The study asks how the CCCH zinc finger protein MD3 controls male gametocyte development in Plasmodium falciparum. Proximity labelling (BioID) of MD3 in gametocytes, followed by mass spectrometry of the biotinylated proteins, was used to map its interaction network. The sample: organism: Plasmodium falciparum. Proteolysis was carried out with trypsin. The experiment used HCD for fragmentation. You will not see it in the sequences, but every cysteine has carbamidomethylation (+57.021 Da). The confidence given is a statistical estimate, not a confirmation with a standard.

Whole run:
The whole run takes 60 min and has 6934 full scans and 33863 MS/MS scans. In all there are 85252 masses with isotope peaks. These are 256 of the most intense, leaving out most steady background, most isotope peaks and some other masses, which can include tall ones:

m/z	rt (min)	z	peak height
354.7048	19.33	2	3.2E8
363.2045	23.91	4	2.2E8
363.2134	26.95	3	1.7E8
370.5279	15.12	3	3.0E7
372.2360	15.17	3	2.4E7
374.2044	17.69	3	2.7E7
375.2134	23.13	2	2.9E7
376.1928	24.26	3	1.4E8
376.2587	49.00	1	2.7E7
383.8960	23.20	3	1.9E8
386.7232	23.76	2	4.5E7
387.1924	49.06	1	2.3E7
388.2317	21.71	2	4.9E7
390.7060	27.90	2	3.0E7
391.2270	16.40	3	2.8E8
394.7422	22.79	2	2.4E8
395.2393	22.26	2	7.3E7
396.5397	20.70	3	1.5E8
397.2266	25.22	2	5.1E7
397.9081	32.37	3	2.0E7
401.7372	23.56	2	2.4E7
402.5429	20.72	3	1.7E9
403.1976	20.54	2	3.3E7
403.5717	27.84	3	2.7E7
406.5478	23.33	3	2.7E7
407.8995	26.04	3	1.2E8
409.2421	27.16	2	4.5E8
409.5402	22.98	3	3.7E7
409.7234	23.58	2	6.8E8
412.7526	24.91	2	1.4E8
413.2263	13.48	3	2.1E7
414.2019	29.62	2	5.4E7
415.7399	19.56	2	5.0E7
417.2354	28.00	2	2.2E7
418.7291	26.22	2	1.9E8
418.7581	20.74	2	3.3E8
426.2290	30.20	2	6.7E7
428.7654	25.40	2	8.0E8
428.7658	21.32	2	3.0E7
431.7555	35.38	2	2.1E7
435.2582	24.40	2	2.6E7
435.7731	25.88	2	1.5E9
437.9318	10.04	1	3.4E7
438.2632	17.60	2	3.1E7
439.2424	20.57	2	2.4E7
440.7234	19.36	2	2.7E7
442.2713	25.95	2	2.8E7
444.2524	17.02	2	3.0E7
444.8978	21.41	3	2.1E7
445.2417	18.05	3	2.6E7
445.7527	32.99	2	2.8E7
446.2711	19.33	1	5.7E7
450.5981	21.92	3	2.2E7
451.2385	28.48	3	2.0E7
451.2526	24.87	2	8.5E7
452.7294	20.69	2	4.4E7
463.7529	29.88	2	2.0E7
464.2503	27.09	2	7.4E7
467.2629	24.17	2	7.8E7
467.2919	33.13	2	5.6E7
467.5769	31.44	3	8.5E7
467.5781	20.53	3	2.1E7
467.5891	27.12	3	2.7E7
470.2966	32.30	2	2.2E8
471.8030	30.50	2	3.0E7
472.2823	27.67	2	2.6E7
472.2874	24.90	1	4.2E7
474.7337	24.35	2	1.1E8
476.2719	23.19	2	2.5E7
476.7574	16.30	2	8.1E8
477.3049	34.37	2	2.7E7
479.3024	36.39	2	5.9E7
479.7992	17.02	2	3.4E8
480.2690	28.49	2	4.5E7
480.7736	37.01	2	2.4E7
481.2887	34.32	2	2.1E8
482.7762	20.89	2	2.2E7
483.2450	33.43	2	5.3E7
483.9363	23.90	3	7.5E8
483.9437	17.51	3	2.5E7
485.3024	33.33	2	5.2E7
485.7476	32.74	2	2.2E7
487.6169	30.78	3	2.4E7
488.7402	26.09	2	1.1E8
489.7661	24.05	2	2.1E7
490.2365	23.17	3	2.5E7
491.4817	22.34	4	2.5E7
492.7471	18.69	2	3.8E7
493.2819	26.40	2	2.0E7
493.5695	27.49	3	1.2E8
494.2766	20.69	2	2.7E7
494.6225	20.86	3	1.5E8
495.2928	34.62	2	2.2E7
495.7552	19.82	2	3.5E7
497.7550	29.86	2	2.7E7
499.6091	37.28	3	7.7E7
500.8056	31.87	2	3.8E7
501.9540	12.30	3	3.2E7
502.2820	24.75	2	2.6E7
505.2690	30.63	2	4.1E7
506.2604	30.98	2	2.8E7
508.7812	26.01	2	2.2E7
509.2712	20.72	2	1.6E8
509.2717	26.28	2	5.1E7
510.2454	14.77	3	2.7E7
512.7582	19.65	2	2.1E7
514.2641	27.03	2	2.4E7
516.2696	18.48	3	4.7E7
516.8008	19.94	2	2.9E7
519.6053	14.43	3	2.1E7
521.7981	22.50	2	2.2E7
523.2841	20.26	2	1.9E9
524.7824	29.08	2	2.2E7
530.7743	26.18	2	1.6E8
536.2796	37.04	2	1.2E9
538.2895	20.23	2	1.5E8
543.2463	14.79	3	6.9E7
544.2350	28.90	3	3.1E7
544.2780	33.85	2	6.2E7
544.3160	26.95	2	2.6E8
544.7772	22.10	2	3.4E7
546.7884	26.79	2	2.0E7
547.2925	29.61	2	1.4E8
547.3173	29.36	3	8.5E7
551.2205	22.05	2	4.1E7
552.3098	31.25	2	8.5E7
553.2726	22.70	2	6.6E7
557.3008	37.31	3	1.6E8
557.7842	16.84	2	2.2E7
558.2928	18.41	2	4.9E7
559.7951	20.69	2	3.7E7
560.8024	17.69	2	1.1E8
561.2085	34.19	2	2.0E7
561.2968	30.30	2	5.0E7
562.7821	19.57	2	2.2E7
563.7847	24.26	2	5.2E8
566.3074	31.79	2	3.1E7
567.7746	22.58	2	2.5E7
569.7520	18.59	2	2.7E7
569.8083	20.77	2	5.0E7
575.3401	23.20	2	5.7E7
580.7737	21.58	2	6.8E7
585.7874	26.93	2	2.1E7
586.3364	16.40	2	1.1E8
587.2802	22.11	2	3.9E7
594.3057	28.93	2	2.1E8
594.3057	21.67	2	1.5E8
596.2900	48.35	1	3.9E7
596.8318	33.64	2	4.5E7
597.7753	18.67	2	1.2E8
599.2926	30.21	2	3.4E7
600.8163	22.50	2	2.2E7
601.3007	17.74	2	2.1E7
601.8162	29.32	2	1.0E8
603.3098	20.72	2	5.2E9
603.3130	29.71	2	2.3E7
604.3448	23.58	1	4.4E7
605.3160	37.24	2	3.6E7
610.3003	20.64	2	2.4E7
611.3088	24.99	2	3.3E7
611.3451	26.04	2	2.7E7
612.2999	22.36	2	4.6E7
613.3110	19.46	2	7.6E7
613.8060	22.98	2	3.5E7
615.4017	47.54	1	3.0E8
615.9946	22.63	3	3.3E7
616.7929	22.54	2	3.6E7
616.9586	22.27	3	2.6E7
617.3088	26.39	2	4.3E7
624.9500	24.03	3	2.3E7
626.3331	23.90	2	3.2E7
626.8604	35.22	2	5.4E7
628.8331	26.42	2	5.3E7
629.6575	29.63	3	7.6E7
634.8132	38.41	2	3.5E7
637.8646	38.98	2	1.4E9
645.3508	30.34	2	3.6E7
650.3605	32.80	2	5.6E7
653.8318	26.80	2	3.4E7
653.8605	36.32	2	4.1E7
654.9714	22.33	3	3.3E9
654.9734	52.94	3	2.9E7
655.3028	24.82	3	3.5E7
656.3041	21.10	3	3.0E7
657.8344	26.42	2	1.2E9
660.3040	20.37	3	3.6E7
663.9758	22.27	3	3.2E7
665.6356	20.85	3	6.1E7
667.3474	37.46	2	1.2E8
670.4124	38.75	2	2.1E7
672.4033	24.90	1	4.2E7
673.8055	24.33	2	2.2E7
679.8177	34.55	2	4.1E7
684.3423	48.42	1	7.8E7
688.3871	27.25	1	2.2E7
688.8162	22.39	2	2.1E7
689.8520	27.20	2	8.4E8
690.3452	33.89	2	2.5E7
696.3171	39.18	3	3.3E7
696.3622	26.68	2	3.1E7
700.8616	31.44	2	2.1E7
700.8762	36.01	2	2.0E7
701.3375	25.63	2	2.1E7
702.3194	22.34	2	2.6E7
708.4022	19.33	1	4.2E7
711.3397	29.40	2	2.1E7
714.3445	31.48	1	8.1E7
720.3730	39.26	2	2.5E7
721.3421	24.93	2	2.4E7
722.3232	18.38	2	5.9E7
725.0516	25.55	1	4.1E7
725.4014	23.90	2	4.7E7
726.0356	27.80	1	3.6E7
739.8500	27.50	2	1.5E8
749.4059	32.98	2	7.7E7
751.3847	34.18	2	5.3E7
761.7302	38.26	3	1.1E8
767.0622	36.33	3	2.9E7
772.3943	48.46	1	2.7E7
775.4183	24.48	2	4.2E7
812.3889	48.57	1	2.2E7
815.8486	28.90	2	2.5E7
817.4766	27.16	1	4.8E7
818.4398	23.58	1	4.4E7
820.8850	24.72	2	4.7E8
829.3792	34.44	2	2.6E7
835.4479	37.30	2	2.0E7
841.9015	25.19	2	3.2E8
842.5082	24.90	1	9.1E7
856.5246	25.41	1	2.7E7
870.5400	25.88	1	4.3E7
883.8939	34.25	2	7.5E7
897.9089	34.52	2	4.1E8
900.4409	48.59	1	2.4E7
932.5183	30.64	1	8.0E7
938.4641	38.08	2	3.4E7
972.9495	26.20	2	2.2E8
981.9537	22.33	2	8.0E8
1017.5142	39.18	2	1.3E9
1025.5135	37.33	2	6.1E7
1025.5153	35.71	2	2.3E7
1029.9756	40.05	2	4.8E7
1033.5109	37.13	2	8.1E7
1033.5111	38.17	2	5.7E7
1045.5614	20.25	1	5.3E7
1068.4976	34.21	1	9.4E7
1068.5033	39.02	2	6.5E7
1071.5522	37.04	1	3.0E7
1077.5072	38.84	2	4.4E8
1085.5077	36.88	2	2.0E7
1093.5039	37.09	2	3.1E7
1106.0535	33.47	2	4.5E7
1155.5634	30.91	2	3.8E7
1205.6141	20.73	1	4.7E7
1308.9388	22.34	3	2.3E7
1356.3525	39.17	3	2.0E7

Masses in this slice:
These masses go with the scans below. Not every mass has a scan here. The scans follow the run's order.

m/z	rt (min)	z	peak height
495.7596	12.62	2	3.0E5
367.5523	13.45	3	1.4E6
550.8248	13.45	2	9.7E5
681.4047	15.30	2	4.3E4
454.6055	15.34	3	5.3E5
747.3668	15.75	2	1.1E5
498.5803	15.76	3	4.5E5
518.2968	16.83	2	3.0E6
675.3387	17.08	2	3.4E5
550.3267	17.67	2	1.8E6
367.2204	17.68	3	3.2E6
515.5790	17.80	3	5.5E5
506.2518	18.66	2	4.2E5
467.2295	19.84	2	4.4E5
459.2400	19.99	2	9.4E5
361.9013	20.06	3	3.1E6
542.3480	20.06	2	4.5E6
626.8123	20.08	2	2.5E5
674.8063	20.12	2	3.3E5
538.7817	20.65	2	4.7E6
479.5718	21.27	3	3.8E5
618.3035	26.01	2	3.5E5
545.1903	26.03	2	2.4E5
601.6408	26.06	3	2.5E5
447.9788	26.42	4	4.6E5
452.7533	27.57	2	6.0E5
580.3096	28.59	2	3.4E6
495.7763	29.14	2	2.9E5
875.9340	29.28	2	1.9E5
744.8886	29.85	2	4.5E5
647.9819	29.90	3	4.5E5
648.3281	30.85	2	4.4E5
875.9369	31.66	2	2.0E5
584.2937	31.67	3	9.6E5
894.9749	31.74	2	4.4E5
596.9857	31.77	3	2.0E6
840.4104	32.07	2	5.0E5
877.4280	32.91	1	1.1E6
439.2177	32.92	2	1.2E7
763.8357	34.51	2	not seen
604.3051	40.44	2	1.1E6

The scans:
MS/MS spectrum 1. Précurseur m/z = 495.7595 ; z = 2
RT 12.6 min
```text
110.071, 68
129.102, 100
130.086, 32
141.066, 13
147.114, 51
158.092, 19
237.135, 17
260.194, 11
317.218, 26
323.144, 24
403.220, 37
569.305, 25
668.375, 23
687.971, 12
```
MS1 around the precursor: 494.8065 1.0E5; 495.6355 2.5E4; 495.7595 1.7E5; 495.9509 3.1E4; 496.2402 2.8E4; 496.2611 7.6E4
Best match: NAHVHDGLK [confident]
Ion assignments:
y1-H2O: 129.10
H immonium: 110.07
y1: 147.11
y7^2: 403.22
y1-NH3: 130.09
y3: 317.22
y5: 569.31
b3: 323.14
y6: 668.38
a2: 158.09
int(HV): 237.14
y2: 260.19

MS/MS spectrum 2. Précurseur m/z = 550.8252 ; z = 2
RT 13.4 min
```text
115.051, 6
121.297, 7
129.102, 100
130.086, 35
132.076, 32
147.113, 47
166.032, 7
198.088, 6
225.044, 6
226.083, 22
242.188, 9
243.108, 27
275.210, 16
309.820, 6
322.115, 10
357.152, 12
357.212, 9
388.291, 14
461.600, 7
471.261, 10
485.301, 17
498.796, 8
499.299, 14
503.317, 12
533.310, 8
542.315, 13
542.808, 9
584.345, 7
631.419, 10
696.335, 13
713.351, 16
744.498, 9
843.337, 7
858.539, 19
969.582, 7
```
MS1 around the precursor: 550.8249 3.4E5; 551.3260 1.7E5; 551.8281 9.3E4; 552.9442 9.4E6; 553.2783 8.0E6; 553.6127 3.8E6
Best match: NQNLKDLKK [confident]
Ion assignments:
y1-H2O: 129.10
y1: 147.11
y1-NH3: 130.09
b2: 243.11
b2-NH3: 226.08
y7: 858.54
y4-H2O: 485.30
y2: 275.21
b6: 713.35
y3: 388.29
parent-NH3^2: 542.32
b6-NH3: 696.34
y4: 503.32
b3: 357.15
y5: 631.42
int(LKD): 357.21
int(LK): 242.19
y6: 744.50
y8-NH3: 969.58

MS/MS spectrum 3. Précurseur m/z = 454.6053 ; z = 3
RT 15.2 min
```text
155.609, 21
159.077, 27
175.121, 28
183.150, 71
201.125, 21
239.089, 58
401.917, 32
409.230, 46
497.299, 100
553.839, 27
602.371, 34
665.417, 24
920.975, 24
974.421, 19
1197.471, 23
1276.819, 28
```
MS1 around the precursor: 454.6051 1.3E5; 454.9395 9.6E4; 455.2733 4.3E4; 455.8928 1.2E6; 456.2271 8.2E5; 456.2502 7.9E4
Best match: SAPISAGIKKPHR [confident]
Ion assignments:
y9^2: 497.30
y3: 409.23
y11^2: 602.37
y11^3: 401.92
y1: 175.12
b2: 159.08
y10^2: 553.84
y5: 665.42
int(IS): 201.13

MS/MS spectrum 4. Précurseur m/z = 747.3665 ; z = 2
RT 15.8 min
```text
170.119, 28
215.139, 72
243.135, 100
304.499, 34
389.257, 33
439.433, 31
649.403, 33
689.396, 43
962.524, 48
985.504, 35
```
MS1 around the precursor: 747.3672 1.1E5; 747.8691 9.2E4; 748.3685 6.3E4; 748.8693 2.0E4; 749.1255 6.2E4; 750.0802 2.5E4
Best match: LEECSSVNVSNKK [fairly confident]
Ion assignments:
b2: 243.14
a2: 215.14
y9: 962.52
y6: 689.40
y3: 389.26

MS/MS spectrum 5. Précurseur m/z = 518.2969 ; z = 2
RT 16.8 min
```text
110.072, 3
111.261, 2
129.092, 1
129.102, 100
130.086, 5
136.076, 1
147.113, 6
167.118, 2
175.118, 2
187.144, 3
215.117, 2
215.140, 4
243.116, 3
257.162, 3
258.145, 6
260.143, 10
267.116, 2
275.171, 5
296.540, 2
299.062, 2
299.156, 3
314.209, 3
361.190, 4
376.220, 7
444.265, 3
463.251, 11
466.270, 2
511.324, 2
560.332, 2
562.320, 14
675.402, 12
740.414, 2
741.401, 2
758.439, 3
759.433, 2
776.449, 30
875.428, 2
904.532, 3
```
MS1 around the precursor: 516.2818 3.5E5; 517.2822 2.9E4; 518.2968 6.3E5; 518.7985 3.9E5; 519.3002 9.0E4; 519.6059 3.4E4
Best match: MKTIVSTQK [confident]
Ion assignments:
y1-H2O: 129.10
y7: 776.45
y5: 562.32
y6: 675.40
y4: 463.25
b2: 260.14
y3: 376.22
y2-NH3: 258.15
y1: 147.11
y2: 275.17
y1-NH3: 130.09
int(TI): 215.14
b3: 361.19
y7-H2O: 758.44
b2-NH3: 243.12
y2-H2O: 257.16
int(TI-CO): 187.14
int(TIV): 314.21
y8-NH3^2: 444.27

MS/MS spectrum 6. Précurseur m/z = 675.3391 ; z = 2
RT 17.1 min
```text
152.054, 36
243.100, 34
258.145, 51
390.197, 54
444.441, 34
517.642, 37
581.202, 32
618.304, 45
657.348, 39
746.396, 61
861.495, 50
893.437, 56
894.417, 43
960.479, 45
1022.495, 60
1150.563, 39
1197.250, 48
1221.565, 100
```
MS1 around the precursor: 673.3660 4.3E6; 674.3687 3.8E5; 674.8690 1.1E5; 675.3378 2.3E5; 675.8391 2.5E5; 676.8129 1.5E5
Best match: KAQEFQVENEK [confident]
Ion assignments:
y10: 1221.57
y8: 1022.50
y7: 893.44
y3: 390.20
y2-H2O: 258.15
y5: 618.30
b8: 960.48

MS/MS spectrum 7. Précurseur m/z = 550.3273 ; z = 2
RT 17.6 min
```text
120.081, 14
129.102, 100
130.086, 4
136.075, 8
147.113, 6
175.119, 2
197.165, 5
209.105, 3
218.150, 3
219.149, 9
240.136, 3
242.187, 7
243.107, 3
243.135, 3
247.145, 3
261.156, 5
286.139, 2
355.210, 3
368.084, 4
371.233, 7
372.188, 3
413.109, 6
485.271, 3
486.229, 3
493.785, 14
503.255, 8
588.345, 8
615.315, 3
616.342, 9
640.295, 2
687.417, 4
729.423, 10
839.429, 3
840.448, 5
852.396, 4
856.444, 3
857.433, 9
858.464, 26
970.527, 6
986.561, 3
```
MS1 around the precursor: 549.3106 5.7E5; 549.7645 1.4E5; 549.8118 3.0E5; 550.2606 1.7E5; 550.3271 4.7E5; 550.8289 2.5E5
Best match: IKELINQNK [confident]
Ion assignments:
y1-H2O: 129.10
y7: 858.46
y8^2: 493.79
y6: 729.42
y5: 616.34
y4: 503.26
b2: 242.19
b3: 371.23
y1: 147.11
y7-H2O: 840.45
y2: 261.16
y1-NH3: 130.09
y8-NH3^2: 485.27
y8: 986.56
y4-NH3: 486.23
y3-NH3: 372.19

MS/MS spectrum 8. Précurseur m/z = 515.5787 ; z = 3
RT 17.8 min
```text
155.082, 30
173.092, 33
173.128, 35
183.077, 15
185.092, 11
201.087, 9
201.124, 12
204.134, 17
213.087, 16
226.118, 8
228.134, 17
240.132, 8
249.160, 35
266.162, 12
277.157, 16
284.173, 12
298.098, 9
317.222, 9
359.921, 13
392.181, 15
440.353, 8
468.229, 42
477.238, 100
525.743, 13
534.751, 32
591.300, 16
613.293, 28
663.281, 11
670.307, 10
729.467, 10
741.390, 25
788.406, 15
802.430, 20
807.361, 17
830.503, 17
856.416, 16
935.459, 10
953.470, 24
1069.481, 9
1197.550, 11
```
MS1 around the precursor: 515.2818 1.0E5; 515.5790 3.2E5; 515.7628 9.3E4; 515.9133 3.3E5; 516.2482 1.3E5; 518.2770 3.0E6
Best match: EAYIDPDKAEEHK [confident]
Ion assignments:
b4: 477.24
y8-H2O^2: 468.23
int(YI-CO): 249.16
a2: 173.09
y9^2: 534.75
y5: 613.29
y6: 741.39
y8: 953.47
y10^2: 591.30
int(DP): 213.09
y7: 856.42
int(YI): 277.16
b2-H2O: 183.08
int(YID): 392.18
y9-H2O^2: 525.74
y2-H2O: 266.16
y2: 284.17
int(DP-CO): 185.09
y8-H2O: 935.46
int(PDKAEE): 670.31
b2: 201.09

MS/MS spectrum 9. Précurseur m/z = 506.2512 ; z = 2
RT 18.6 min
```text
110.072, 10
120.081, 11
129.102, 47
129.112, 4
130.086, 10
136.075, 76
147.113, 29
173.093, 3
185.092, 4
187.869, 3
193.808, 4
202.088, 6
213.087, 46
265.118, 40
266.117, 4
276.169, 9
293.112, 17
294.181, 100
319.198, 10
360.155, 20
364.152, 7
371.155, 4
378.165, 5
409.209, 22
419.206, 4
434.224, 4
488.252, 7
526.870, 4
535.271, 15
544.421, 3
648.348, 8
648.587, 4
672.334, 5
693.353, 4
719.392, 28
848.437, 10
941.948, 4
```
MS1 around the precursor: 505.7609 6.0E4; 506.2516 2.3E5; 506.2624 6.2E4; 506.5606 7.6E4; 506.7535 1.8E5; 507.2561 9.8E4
Best match: YEAITDTAK [confident]
Ion assignments:
Y immonium: 136.08
y1-H2O: 129.10
a2: 265.12
y1: 147.11
y7: 719.39
b2: 293.11
y5: 535.27
y3: 319.20
y8: 848.44
y1-NH3: 130.09
y6: 648.35
b3: 364.15
y4: 434.22
int(TA): 173.09

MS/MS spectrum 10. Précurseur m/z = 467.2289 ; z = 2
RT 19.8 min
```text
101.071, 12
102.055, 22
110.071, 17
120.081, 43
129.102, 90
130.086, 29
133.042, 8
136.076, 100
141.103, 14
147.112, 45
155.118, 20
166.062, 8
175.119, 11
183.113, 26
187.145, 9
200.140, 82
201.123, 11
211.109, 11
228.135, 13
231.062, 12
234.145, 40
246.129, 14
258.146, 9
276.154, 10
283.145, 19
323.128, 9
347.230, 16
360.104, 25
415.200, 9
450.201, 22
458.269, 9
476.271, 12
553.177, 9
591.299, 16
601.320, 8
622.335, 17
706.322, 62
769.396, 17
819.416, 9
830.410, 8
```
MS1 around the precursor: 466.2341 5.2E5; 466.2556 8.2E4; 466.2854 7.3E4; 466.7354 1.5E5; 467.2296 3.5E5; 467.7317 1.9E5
Best match: NLDDEISK [confident]
Ion assignments:
y1-H2O: 129.10
a2: 200.14
y6: 706.32
y1: 147.11
y2: 234.15
y1-NH3: 130.09
int(DDE): 360.10
E immonium: 102.06
y5: 591.30
y3: 347.23
b2: 228.14
y4: 476.27
b2-NH3: 211.11
y4-H2O: 458.27
y7: 819.42

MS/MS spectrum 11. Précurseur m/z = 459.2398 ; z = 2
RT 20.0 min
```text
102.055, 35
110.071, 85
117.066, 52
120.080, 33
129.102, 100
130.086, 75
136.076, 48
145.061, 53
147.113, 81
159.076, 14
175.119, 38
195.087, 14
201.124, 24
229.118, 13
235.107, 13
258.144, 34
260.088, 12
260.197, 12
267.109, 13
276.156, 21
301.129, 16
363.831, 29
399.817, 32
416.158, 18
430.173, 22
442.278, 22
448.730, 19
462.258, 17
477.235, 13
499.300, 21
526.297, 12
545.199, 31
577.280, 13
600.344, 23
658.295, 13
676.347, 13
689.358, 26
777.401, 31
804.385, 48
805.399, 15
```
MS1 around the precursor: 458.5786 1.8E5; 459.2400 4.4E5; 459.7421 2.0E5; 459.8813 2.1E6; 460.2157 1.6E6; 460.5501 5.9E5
Best match: IDYHELK [confident]
Ion assignments:
y1-H2O: 129.10
H immonium: 110.07
y1: 147.11
y1-NH3: 130.09
y6: 804.39
Y immonium: 136.08
E immonium: 102.06
int(DYHE): 545.20
y5: 689.36
a2: 201.12
int(YHE): 430.17
int(DYH): 416.16
b2: 229.12
y2: 260.20
y4: 526.30

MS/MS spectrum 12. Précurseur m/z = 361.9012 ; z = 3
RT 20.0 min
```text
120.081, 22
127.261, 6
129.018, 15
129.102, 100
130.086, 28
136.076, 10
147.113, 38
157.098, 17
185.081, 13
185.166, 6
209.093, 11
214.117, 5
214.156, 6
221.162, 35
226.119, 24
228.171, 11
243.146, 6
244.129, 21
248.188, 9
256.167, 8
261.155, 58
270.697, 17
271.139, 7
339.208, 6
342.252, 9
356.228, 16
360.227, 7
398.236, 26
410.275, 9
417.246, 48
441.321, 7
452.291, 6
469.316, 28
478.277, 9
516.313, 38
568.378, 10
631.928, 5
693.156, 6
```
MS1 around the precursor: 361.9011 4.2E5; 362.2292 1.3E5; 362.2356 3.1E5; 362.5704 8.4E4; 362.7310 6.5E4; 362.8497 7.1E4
Best match: VKQIVVGVNK [confident]
Ion assignments:
y1-H2O: 129.10
y2: 261.16
y4: 417.25
y1: 147.11
y5: 516.31
b4: 469.32
y1-NH3: 130.09
y2-NH3: 244.13
int(VG): 157.10
b3: 356.23
b2: 228.17
b5: 568.38
int(VVG): 256.17
a4: 441.32
int(GVN): 271.14
y3: 360.23
y2-H2O: 243.15
b4-NH3: 452.29
b3-NH3: 339.21
int(VN): 214.12

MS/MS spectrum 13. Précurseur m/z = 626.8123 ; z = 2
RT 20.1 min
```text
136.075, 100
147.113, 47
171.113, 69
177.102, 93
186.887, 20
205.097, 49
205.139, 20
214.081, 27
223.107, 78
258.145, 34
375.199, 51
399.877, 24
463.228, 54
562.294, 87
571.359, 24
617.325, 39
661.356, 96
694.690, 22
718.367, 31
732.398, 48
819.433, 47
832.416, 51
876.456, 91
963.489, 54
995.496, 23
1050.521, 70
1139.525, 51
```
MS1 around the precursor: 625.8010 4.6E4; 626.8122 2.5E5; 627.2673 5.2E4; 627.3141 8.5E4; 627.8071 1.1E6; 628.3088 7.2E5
Best match: IGSYNTELNNK [confident]
Ion assignments:
Y immonium: 136.08
b2: 171.11
y3: 375.20
y7: 832.42
y10: 1139.53
y1: 147.11
y5: 617.33
b3: 258.15
y6: 718.37

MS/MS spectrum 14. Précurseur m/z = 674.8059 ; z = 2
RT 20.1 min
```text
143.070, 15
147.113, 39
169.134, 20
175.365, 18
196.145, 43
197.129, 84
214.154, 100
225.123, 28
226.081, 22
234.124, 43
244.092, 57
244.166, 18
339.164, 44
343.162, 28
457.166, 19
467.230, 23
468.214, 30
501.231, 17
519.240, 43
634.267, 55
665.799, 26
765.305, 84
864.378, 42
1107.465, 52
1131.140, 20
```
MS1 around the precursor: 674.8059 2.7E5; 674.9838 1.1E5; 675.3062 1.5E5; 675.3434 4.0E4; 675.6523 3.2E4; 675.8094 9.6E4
Best match: QINEVMDENEK [confident]
Ion assignments:
a2: 214.15
y6: 765.31
int(NE): 244.09
y5: 634.27
y9: 1107.47
b3-NH3: 339.16
y4: 519.24
y7: 864.38
y1: 147.11
b4-NH3: 468.21
int(NEV): 343.16
b2-NH3: 225.12
parent-H2O^2: 665.80
b4-H2O: 467.23
int(NE-H2O): 226.08
y4-H2O: 501.23

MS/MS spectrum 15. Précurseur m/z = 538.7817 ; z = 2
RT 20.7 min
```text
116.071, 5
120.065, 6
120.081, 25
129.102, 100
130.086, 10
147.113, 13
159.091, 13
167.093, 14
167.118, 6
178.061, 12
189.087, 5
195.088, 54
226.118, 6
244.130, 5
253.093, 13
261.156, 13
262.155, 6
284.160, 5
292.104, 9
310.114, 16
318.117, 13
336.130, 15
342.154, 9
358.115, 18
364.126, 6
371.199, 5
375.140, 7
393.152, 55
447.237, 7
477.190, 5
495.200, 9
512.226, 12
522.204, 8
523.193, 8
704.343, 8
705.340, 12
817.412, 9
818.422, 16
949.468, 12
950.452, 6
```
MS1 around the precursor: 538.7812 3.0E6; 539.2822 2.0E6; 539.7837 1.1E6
Best match: KMIGEAWNK [fairly confident]
Ion assignments:
y1-H2O: 129.10
W immonium: 159.09
y2: 261.16
y1: 147.11
y1-NH3: 130.09
y7: 817.41
y6: 704.34
y3: 447.24
y2-NH3: 244.13

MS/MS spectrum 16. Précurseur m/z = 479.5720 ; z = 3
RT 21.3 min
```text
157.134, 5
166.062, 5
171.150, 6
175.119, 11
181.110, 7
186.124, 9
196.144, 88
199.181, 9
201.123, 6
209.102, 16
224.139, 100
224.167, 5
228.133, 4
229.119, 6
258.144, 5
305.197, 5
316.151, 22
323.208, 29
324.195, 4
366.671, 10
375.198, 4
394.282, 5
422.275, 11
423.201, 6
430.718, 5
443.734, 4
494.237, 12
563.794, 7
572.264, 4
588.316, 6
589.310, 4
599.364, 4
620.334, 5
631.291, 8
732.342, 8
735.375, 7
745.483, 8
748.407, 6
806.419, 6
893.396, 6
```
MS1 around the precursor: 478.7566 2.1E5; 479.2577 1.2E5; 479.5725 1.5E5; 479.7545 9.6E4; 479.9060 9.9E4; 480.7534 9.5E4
Best match: HNLEHAFNVAER [fairly confident]
Ion assignments:
b5^2: 316.15
b4: 494.24
y1: 175.12
b5: 631.29
y6: 735.38
y7: 806.42
y5: 588.32
y3: 375.20

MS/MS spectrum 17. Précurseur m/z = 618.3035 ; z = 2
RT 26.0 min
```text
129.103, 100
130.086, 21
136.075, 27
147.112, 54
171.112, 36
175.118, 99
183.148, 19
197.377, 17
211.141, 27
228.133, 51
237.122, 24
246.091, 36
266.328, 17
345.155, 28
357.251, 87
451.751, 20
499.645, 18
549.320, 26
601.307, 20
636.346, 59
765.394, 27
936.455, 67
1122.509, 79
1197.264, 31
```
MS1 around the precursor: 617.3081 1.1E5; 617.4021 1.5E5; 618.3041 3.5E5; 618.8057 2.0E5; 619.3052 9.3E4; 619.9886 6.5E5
Best match: IGEGNESFNIR [confident]
Ion assignments:
y1: 175.12
y10: 1122.51
y8: 936.46
y5: 636.35
b2: 171.11
y6: 765.39
y4: 549.32

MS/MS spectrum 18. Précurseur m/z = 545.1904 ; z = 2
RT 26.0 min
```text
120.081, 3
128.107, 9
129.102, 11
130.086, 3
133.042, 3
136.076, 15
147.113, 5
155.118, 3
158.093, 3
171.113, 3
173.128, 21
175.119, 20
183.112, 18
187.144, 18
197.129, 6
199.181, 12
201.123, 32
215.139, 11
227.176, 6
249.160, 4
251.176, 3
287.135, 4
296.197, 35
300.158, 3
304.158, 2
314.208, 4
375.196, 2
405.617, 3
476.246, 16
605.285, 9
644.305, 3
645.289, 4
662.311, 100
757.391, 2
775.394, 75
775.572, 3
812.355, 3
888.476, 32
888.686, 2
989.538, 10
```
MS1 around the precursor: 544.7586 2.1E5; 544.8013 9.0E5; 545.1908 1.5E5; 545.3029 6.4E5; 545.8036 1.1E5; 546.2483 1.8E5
Best match: not identified

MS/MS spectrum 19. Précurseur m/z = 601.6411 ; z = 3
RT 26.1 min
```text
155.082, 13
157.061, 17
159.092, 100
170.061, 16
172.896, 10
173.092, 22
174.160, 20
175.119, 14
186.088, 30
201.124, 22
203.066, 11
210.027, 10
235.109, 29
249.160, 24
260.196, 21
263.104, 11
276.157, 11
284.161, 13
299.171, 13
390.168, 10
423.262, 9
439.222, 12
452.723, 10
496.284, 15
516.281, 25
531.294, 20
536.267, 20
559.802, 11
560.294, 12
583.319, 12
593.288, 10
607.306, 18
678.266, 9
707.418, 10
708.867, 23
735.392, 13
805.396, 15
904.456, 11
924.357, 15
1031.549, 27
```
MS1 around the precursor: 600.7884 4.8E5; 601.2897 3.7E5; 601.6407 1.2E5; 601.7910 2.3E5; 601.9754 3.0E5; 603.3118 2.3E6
Best match: EAWGQLSPAQKAPYEK [confident]
Ion assignments:
W immonium: 159.09
y9: 1031.55
y9^2: 516.28
y13^2: 708.87
a2: 173.09
y4: 536.27
y5: 607.31
int(PAQKA): 496.28
int(GQL): 299.17
y6: 735.39
y3: 439.22
y10^2: 559.80
y2: 276.16
int(PYE): 390.17

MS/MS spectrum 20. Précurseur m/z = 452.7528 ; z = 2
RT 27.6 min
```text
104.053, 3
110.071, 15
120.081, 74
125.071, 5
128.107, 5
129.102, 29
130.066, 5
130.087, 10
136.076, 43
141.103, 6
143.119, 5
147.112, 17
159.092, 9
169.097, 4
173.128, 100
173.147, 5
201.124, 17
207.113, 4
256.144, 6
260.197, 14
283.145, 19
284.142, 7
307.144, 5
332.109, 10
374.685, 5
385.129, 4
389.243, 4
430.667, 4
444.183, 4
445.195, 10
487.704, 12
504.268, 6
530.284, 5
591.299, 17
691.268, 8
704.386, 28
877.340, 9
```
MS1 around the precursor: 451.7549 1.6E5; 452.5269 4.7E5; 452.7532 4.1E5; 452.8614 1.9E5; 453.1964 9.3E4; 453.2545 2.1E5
Best match: SIISDELK [confident]
Ion assignments:
a2: 173.13
y1-H2O: 129.10
y6: 704.39
y1: 147.11
b2: 201.12
y5: 591.30
y2: 260.20
int(SDE): 332.11
int(ISDE): 445.20
y1-NH3: 130.09
y4: 504.27
y3: 389.24

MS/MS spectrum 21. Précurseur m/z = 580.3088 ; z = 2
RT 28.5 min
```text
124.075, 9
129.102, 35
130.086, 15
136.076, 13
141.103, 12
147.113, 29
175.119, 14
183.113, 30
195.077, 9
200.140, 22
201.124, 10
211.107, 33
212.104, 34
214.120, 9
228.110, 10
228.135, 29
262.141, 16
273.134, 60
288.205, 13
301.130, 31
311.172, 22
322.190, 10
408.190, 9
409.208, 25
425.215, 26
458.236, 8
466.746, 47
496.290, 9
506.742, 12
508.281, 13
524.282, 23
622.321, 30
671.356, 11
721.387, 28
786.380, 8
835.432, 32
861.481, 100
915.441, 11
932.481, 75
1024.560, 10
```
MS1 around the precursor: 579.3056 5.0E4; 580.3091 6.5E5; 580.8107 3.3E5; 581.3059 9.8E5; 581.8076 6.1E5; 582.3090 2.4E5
Best match: INPNVNVFDK [confident]
Ion assignments:
y8: 932.48
y8^2: 466.75
y1-H2O: 129.10
int(NP): 212.10
b2-NH3: 211.11
y7: 835.43
y5: 622.32
y1: 147.11
b2: 228.14
y6: 721.39
int(NPNV): 425.22
y3: 409.21
int(PNVNV): 524.28
int(PNV): 311.17
a2: 200.14
y2: 262.14
y1-NH3: 130.09
y4: 508.28
int(PNVNVF): 671.36
int(NV): 214.12
y8-NH3^2: 458.24

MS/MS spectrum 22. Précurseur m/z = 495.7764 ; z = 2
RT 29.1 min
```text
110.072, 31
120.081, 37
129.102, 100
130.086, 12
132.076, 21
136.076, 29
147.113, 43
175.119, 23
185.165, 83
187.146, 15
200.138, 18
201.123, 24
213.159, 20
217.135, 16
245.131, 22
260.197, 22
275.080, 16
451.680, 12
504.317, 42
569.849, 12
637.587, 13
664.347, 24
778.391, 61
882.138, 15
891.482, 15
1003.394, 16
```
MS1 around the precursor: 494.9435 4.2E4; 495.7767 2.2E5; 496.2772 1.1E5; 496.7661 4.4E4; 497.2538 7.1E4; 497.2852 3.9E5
Best match: VLNCPFIK [confident]
Ion assignments:
y1-H2O: 129.10
a2: 185.17
y6: 778.39
y1: 147.11
y4: 504.32
F immonium: 120.08
y5: 664.35
int(PF): 245.13
y2: 260.20
b2: 213.16
int(PF-CO): 217.14
int(NC): 275.08
y7: 891.48
y1-NH3: 130.09

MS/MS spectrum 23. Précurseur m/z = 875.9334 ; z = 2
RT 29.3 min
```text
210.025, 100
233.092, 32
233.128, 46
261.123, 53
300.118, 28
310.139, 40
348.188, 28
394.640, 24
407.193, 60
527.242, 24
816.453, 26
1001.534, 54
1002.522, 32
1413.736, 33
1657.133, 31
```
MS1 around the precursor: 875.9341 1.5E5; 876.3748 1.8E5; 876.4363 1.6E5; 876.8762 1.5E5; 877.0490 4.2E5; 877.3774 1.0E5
Best match: YSSPSDINAQNLISNK [fairly confident]
Ion assignments:
y9: 1001.53
a3: 310.14
y13: 1413.74
b2-H2O: 233.09
int(PSD): 300.12
y3: 348.19
y7: 816.45
int(PSDIN): 527.24

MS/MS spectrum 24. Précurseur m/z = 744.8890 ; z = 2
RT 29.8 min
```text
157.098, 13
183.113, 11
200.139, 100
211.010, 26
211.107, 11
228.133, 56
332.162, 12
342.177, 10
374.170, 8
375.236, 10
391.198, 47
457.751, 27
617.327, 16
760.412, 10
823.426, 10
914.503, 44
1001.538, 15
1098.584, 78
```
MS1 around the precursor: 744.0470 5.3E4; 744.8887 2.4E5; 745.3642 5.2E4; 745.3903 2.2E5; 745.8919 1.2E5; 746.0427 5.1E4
Best match: NLYPSPSINNIEK [fairly confident]
Ion assignments:
a2: 200.14
y10: 1098.58
b2: 228.13
b3: 391.20
y8: 914.50
y8^2: 457.75
y5: 617.33
y9: 1001.54
b2-NH3: 211.11
int(INN): 342.18
b3-NH3: 374.17

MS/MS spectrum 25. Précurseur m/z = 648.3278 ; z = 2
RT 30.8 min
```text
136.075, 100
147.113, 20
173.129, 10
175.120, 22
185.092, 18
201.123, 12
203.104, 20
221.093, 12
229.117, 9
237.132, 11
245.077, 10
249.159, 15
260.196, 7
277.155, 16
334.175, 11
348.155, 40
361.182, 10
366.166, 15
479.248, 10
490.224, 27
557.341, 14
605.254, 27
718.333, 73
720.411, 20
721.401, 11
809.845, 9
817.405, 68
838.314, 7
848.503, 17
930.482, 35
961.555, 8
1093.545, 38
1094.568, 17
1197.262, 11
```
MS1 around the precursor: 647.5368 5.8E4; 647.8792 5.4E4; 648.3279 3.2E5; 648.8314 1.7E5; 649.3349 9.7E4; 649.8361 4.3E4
Best match: TTYLVLDEADR [confident]
Ion assignments:
Y immonium: 136.08
y6: 718.33
y7: 817.41
b3-H2O: 348.16
y9: 1093.55
y8: 930.48
y4: 490.22
y5: 605.25
y1: 175.12
b2: 203.10
b2-H2O: 185.09
int(YL): 277.16
int(YL-CO): 249.16
b3: 366.17
int(LD-CO): 201.12
b4: 479.25
y3: 361.18
int(DE): 245.08
int(LD): 229.12

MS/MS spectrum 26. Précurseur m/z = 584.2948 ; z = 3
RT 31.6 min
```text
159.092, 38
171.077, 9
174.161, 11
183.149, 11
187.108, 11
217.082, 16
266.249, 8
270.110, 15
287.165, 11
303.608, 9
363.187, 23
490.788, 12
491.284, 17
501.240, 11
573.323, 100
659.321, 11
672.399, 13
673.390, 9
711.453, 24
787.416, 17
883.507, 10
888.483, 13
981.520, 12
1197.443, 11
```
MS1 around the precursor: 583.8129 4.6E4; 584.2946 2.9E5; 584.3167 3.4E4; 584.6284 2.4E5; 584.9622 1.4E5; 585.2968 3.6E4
Best match: ENKFTGWTDVPLSEK [fairly confident]
Ion assignments:
y5: 573.32
W immonium: 159.09
y3: 363.19
y7: 787.42
int(TD): 217.08
y6: 672.40
y5^2: 287.17
b4-H2O: 501.24
b6-H2O: 659.32

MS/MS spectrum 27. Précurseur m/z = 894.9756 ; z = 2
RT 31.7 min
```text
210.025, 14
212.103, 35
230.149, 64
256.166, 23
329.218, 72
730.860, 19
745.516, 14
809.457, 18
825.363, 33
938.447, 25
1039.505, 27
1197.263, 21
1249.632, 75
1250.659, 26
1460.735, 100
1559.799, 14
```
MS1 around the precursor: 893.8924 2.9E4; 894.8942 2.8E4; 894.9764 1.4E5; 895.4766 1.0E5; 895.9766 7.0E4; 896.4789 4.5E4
Best match: TKVPNPLTISTTEMEK [fairly confident]
Ion assignments:
y13: 1460.74
y11: 1249.63
b3: 329.22
b2: 230.15
int(PN): 212.10
y7: 825.36
y9: 1039.51
y8: 938.45
y13^2: 730.86
y14: 1559.80

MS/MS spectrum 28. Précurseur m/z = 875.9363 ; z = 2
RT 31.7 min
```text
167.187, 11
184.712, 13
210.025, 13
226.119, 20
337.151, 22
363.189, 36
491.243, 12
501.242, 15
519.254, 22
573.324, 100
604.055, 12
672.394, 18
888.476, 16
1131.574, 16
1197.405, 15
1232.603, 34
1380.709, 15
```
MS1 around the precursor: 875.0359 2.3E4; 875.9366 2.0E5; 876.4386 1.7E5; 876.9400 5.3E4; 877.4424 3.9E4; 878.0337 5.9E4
The same neutral mass as scan 26, in a different charge state and at about the same time. Recurring here: that scan's y3, y5 and y6.
Best match: ENKFTGWTDVPLSEK [fairly confident]
Ion assignments:
y5: 573.32
y3: 363.19
y11: 1232.60
b4: 519.25
y6: 672.39
y10: 1131.57
y8: 888.48
b4-H2O: 501.24

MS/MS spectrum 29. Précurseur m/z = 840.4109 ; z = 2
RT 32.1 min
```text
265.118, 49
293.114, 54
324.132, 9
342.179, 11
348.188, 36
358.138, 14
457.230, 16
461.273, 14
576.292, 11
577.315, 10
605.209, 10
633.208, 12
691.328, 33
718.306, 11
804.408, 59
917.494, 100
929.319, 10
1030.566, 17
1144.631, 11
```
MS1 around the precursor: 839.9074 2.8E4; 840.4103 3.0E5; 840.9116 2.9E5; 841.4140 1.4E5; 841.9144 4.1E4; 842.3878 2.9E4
Best match: YEENNIIIDDINSK [confident]
Ion assignments:
y8: 917.49
y7: 804.41
b2: 293.11
a2: 265.12
y3: 348.19
y6: 691.33
y9: 1030.57
int(IIDD): 457.23
y4: 461.27
int(ENN): 358.14
b5-NH3: 633.21
y5: 576.29
y10: 1144.63
int(NNI): 342.18

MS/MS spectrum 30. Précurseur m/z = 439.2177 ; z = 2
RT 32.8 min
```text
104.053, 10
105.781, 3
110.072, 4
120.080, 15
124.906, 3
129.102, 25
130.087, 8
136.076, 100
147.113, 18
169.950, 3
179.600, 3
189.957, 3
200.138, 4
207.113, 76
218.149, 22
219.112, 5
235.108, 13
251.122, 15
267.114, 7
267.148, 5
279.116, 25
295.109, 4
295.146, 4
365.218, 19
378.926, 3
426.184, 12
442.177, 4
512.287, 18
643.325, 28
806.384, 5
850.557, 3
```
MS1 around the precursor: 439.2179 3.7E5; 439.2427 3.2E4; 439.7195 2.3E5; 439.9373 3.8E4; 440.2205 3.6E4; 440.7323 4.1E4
Best match: AYMFFAK [confident]
Ion assignments:
Y immonium: 136.08
a2: 207.11
y5: 643.33
int(MF): 279.12
y1-H2O: 129.10
y2: 218.15
y3: 365.22
y4: 512.29
y1: 147.11
F immonium: 120.08
int(MF-CO): 251.12
b2: 235.11
int(MFF): 426.18
M immonium: 104.05
y1-NH3: 130.09
int(YM-CO): 267.11
y6: 806.38
int(FF-CO): 267.15
int(FA): 219.11
int(YM): 295.11
y2-H2O: 200.14
int(FF): 295.15
int(YMF): 442.18

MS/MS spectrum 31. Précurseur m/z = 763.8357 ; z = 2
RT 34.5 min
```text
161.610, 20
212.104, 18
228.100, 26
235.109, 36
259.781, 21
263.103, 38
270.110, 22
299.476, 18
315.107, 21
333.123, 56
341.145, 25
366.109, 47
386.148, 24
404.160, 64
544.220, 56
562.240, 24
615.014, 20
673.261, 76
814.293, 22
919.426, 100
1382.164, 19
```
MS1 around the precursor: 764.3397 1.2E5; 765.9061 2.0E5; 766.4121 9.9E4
Best match: none found

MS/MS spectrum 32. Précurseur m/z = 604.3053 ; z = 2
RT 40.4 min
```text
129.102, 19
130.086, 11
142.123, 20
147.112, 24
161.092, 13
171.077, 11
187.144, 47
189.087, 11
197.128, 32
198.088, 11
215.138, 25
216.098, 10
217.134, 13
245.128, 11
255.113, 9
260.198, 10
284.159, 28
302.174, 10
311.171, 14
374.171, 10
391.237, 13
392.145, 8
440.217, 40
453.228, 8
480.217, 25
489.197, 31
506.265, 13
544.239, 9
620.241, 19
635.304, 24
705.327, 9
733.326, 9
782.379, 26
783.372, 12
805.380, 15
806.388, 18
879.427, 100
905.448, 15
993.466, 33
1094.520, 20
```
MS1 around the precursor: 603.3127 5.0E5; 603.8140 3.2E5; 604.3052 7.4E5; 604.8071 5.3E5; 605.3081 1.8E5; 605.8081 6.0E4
Best match: ITNPFEDMLK [confident]
Ion assignments:
y7: 879.43
a2: 187.14
y7^2: 440.22
y8: 993.47
b2-H2O: 197.13
int(PFED): 489.20
y6: 782.38
b2: 215.14
y1: 147.11
y5: 635.30
y9: 1094.52
int(PFEDM): 620.24
y1-H2O: 129.10
b3-H2O: 311.17
y4: 506.27
int(PF-CO): 217.13
y3: 391.24
y1-NH3: 130.09
int(PF): 245.13
int(TN-H2O): 198.09
int(PFE): 374.17
y2: 260.20
int(TN): 216.10
int(PFEDML): 733.33
int(FED): 392.15

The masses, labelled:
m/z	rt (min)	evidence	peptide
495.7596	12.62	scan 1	NAHVHDGLK
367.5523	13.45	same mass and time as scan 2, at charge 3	NQNLKDLKK
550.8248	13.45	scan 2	NQNLKDLKK
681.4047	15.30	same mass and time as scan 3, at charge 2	SAPISAGIKKPHR
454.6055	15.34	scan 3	SAPISAGIKKPHR
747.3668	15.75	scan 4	LEECSSVNVSNKK
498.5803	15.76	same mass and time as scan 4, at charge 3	LEECSSVNVSNKK
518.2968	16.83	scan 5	MKTIVSTQK
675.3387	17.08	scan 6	KAQEFQVENEK
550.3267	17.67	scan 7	IKELINQNK
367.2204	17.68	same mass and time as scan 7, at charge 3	IKELINQNK
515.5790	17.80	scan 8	EAYIDPDKAEEHK
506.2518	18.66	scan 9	YEAITDTAK
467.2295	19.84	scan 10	NLDDEISK
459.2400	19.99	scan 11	IDYHELK
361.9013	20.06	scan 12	VKQIVVGVNK
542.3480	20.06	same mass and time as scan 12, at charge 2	VKQIVVGVNK
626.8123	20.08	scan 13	IGSYNTELNNK
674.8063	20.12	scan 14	QINEVMDENEK
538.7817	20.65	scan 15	KMIGEAWNK
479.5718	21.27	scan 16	HNLEHAFNVAER
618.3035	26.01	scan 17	IGEGNESFNIR
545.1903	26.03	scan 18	unlabelled
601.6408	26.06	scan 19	EAWGQLSPAQKAPYEK
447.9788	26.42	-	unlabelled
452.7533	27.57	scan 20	SIISDELK
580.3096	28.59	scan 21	INPNVNVFDK
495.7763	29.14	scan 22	VLNCPFIK
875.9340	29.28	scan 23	YSSPSDINAQNLISNK
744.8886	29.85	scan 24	NLYPSPSINNIEK
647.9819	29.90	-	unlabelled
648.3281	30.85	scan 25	TTYLVLDEADR
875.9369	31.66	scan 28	ENKFTGWTDVPLSEK
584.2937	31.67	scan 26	ENKFTGWTDVPLSEK
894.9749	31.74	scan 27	TKVPNPLTISTTEMEK
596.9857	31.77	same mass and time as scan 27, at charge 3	TKVPNPLTISTTEMEK
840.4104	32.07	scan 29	YEENNIIIDDINSK
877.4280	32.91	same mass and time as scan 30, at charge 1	AYMFFAK
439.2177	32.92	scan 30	AYMFFAK
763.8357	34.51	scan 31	unlabelled
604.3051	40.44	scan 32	ITNPFEDMLK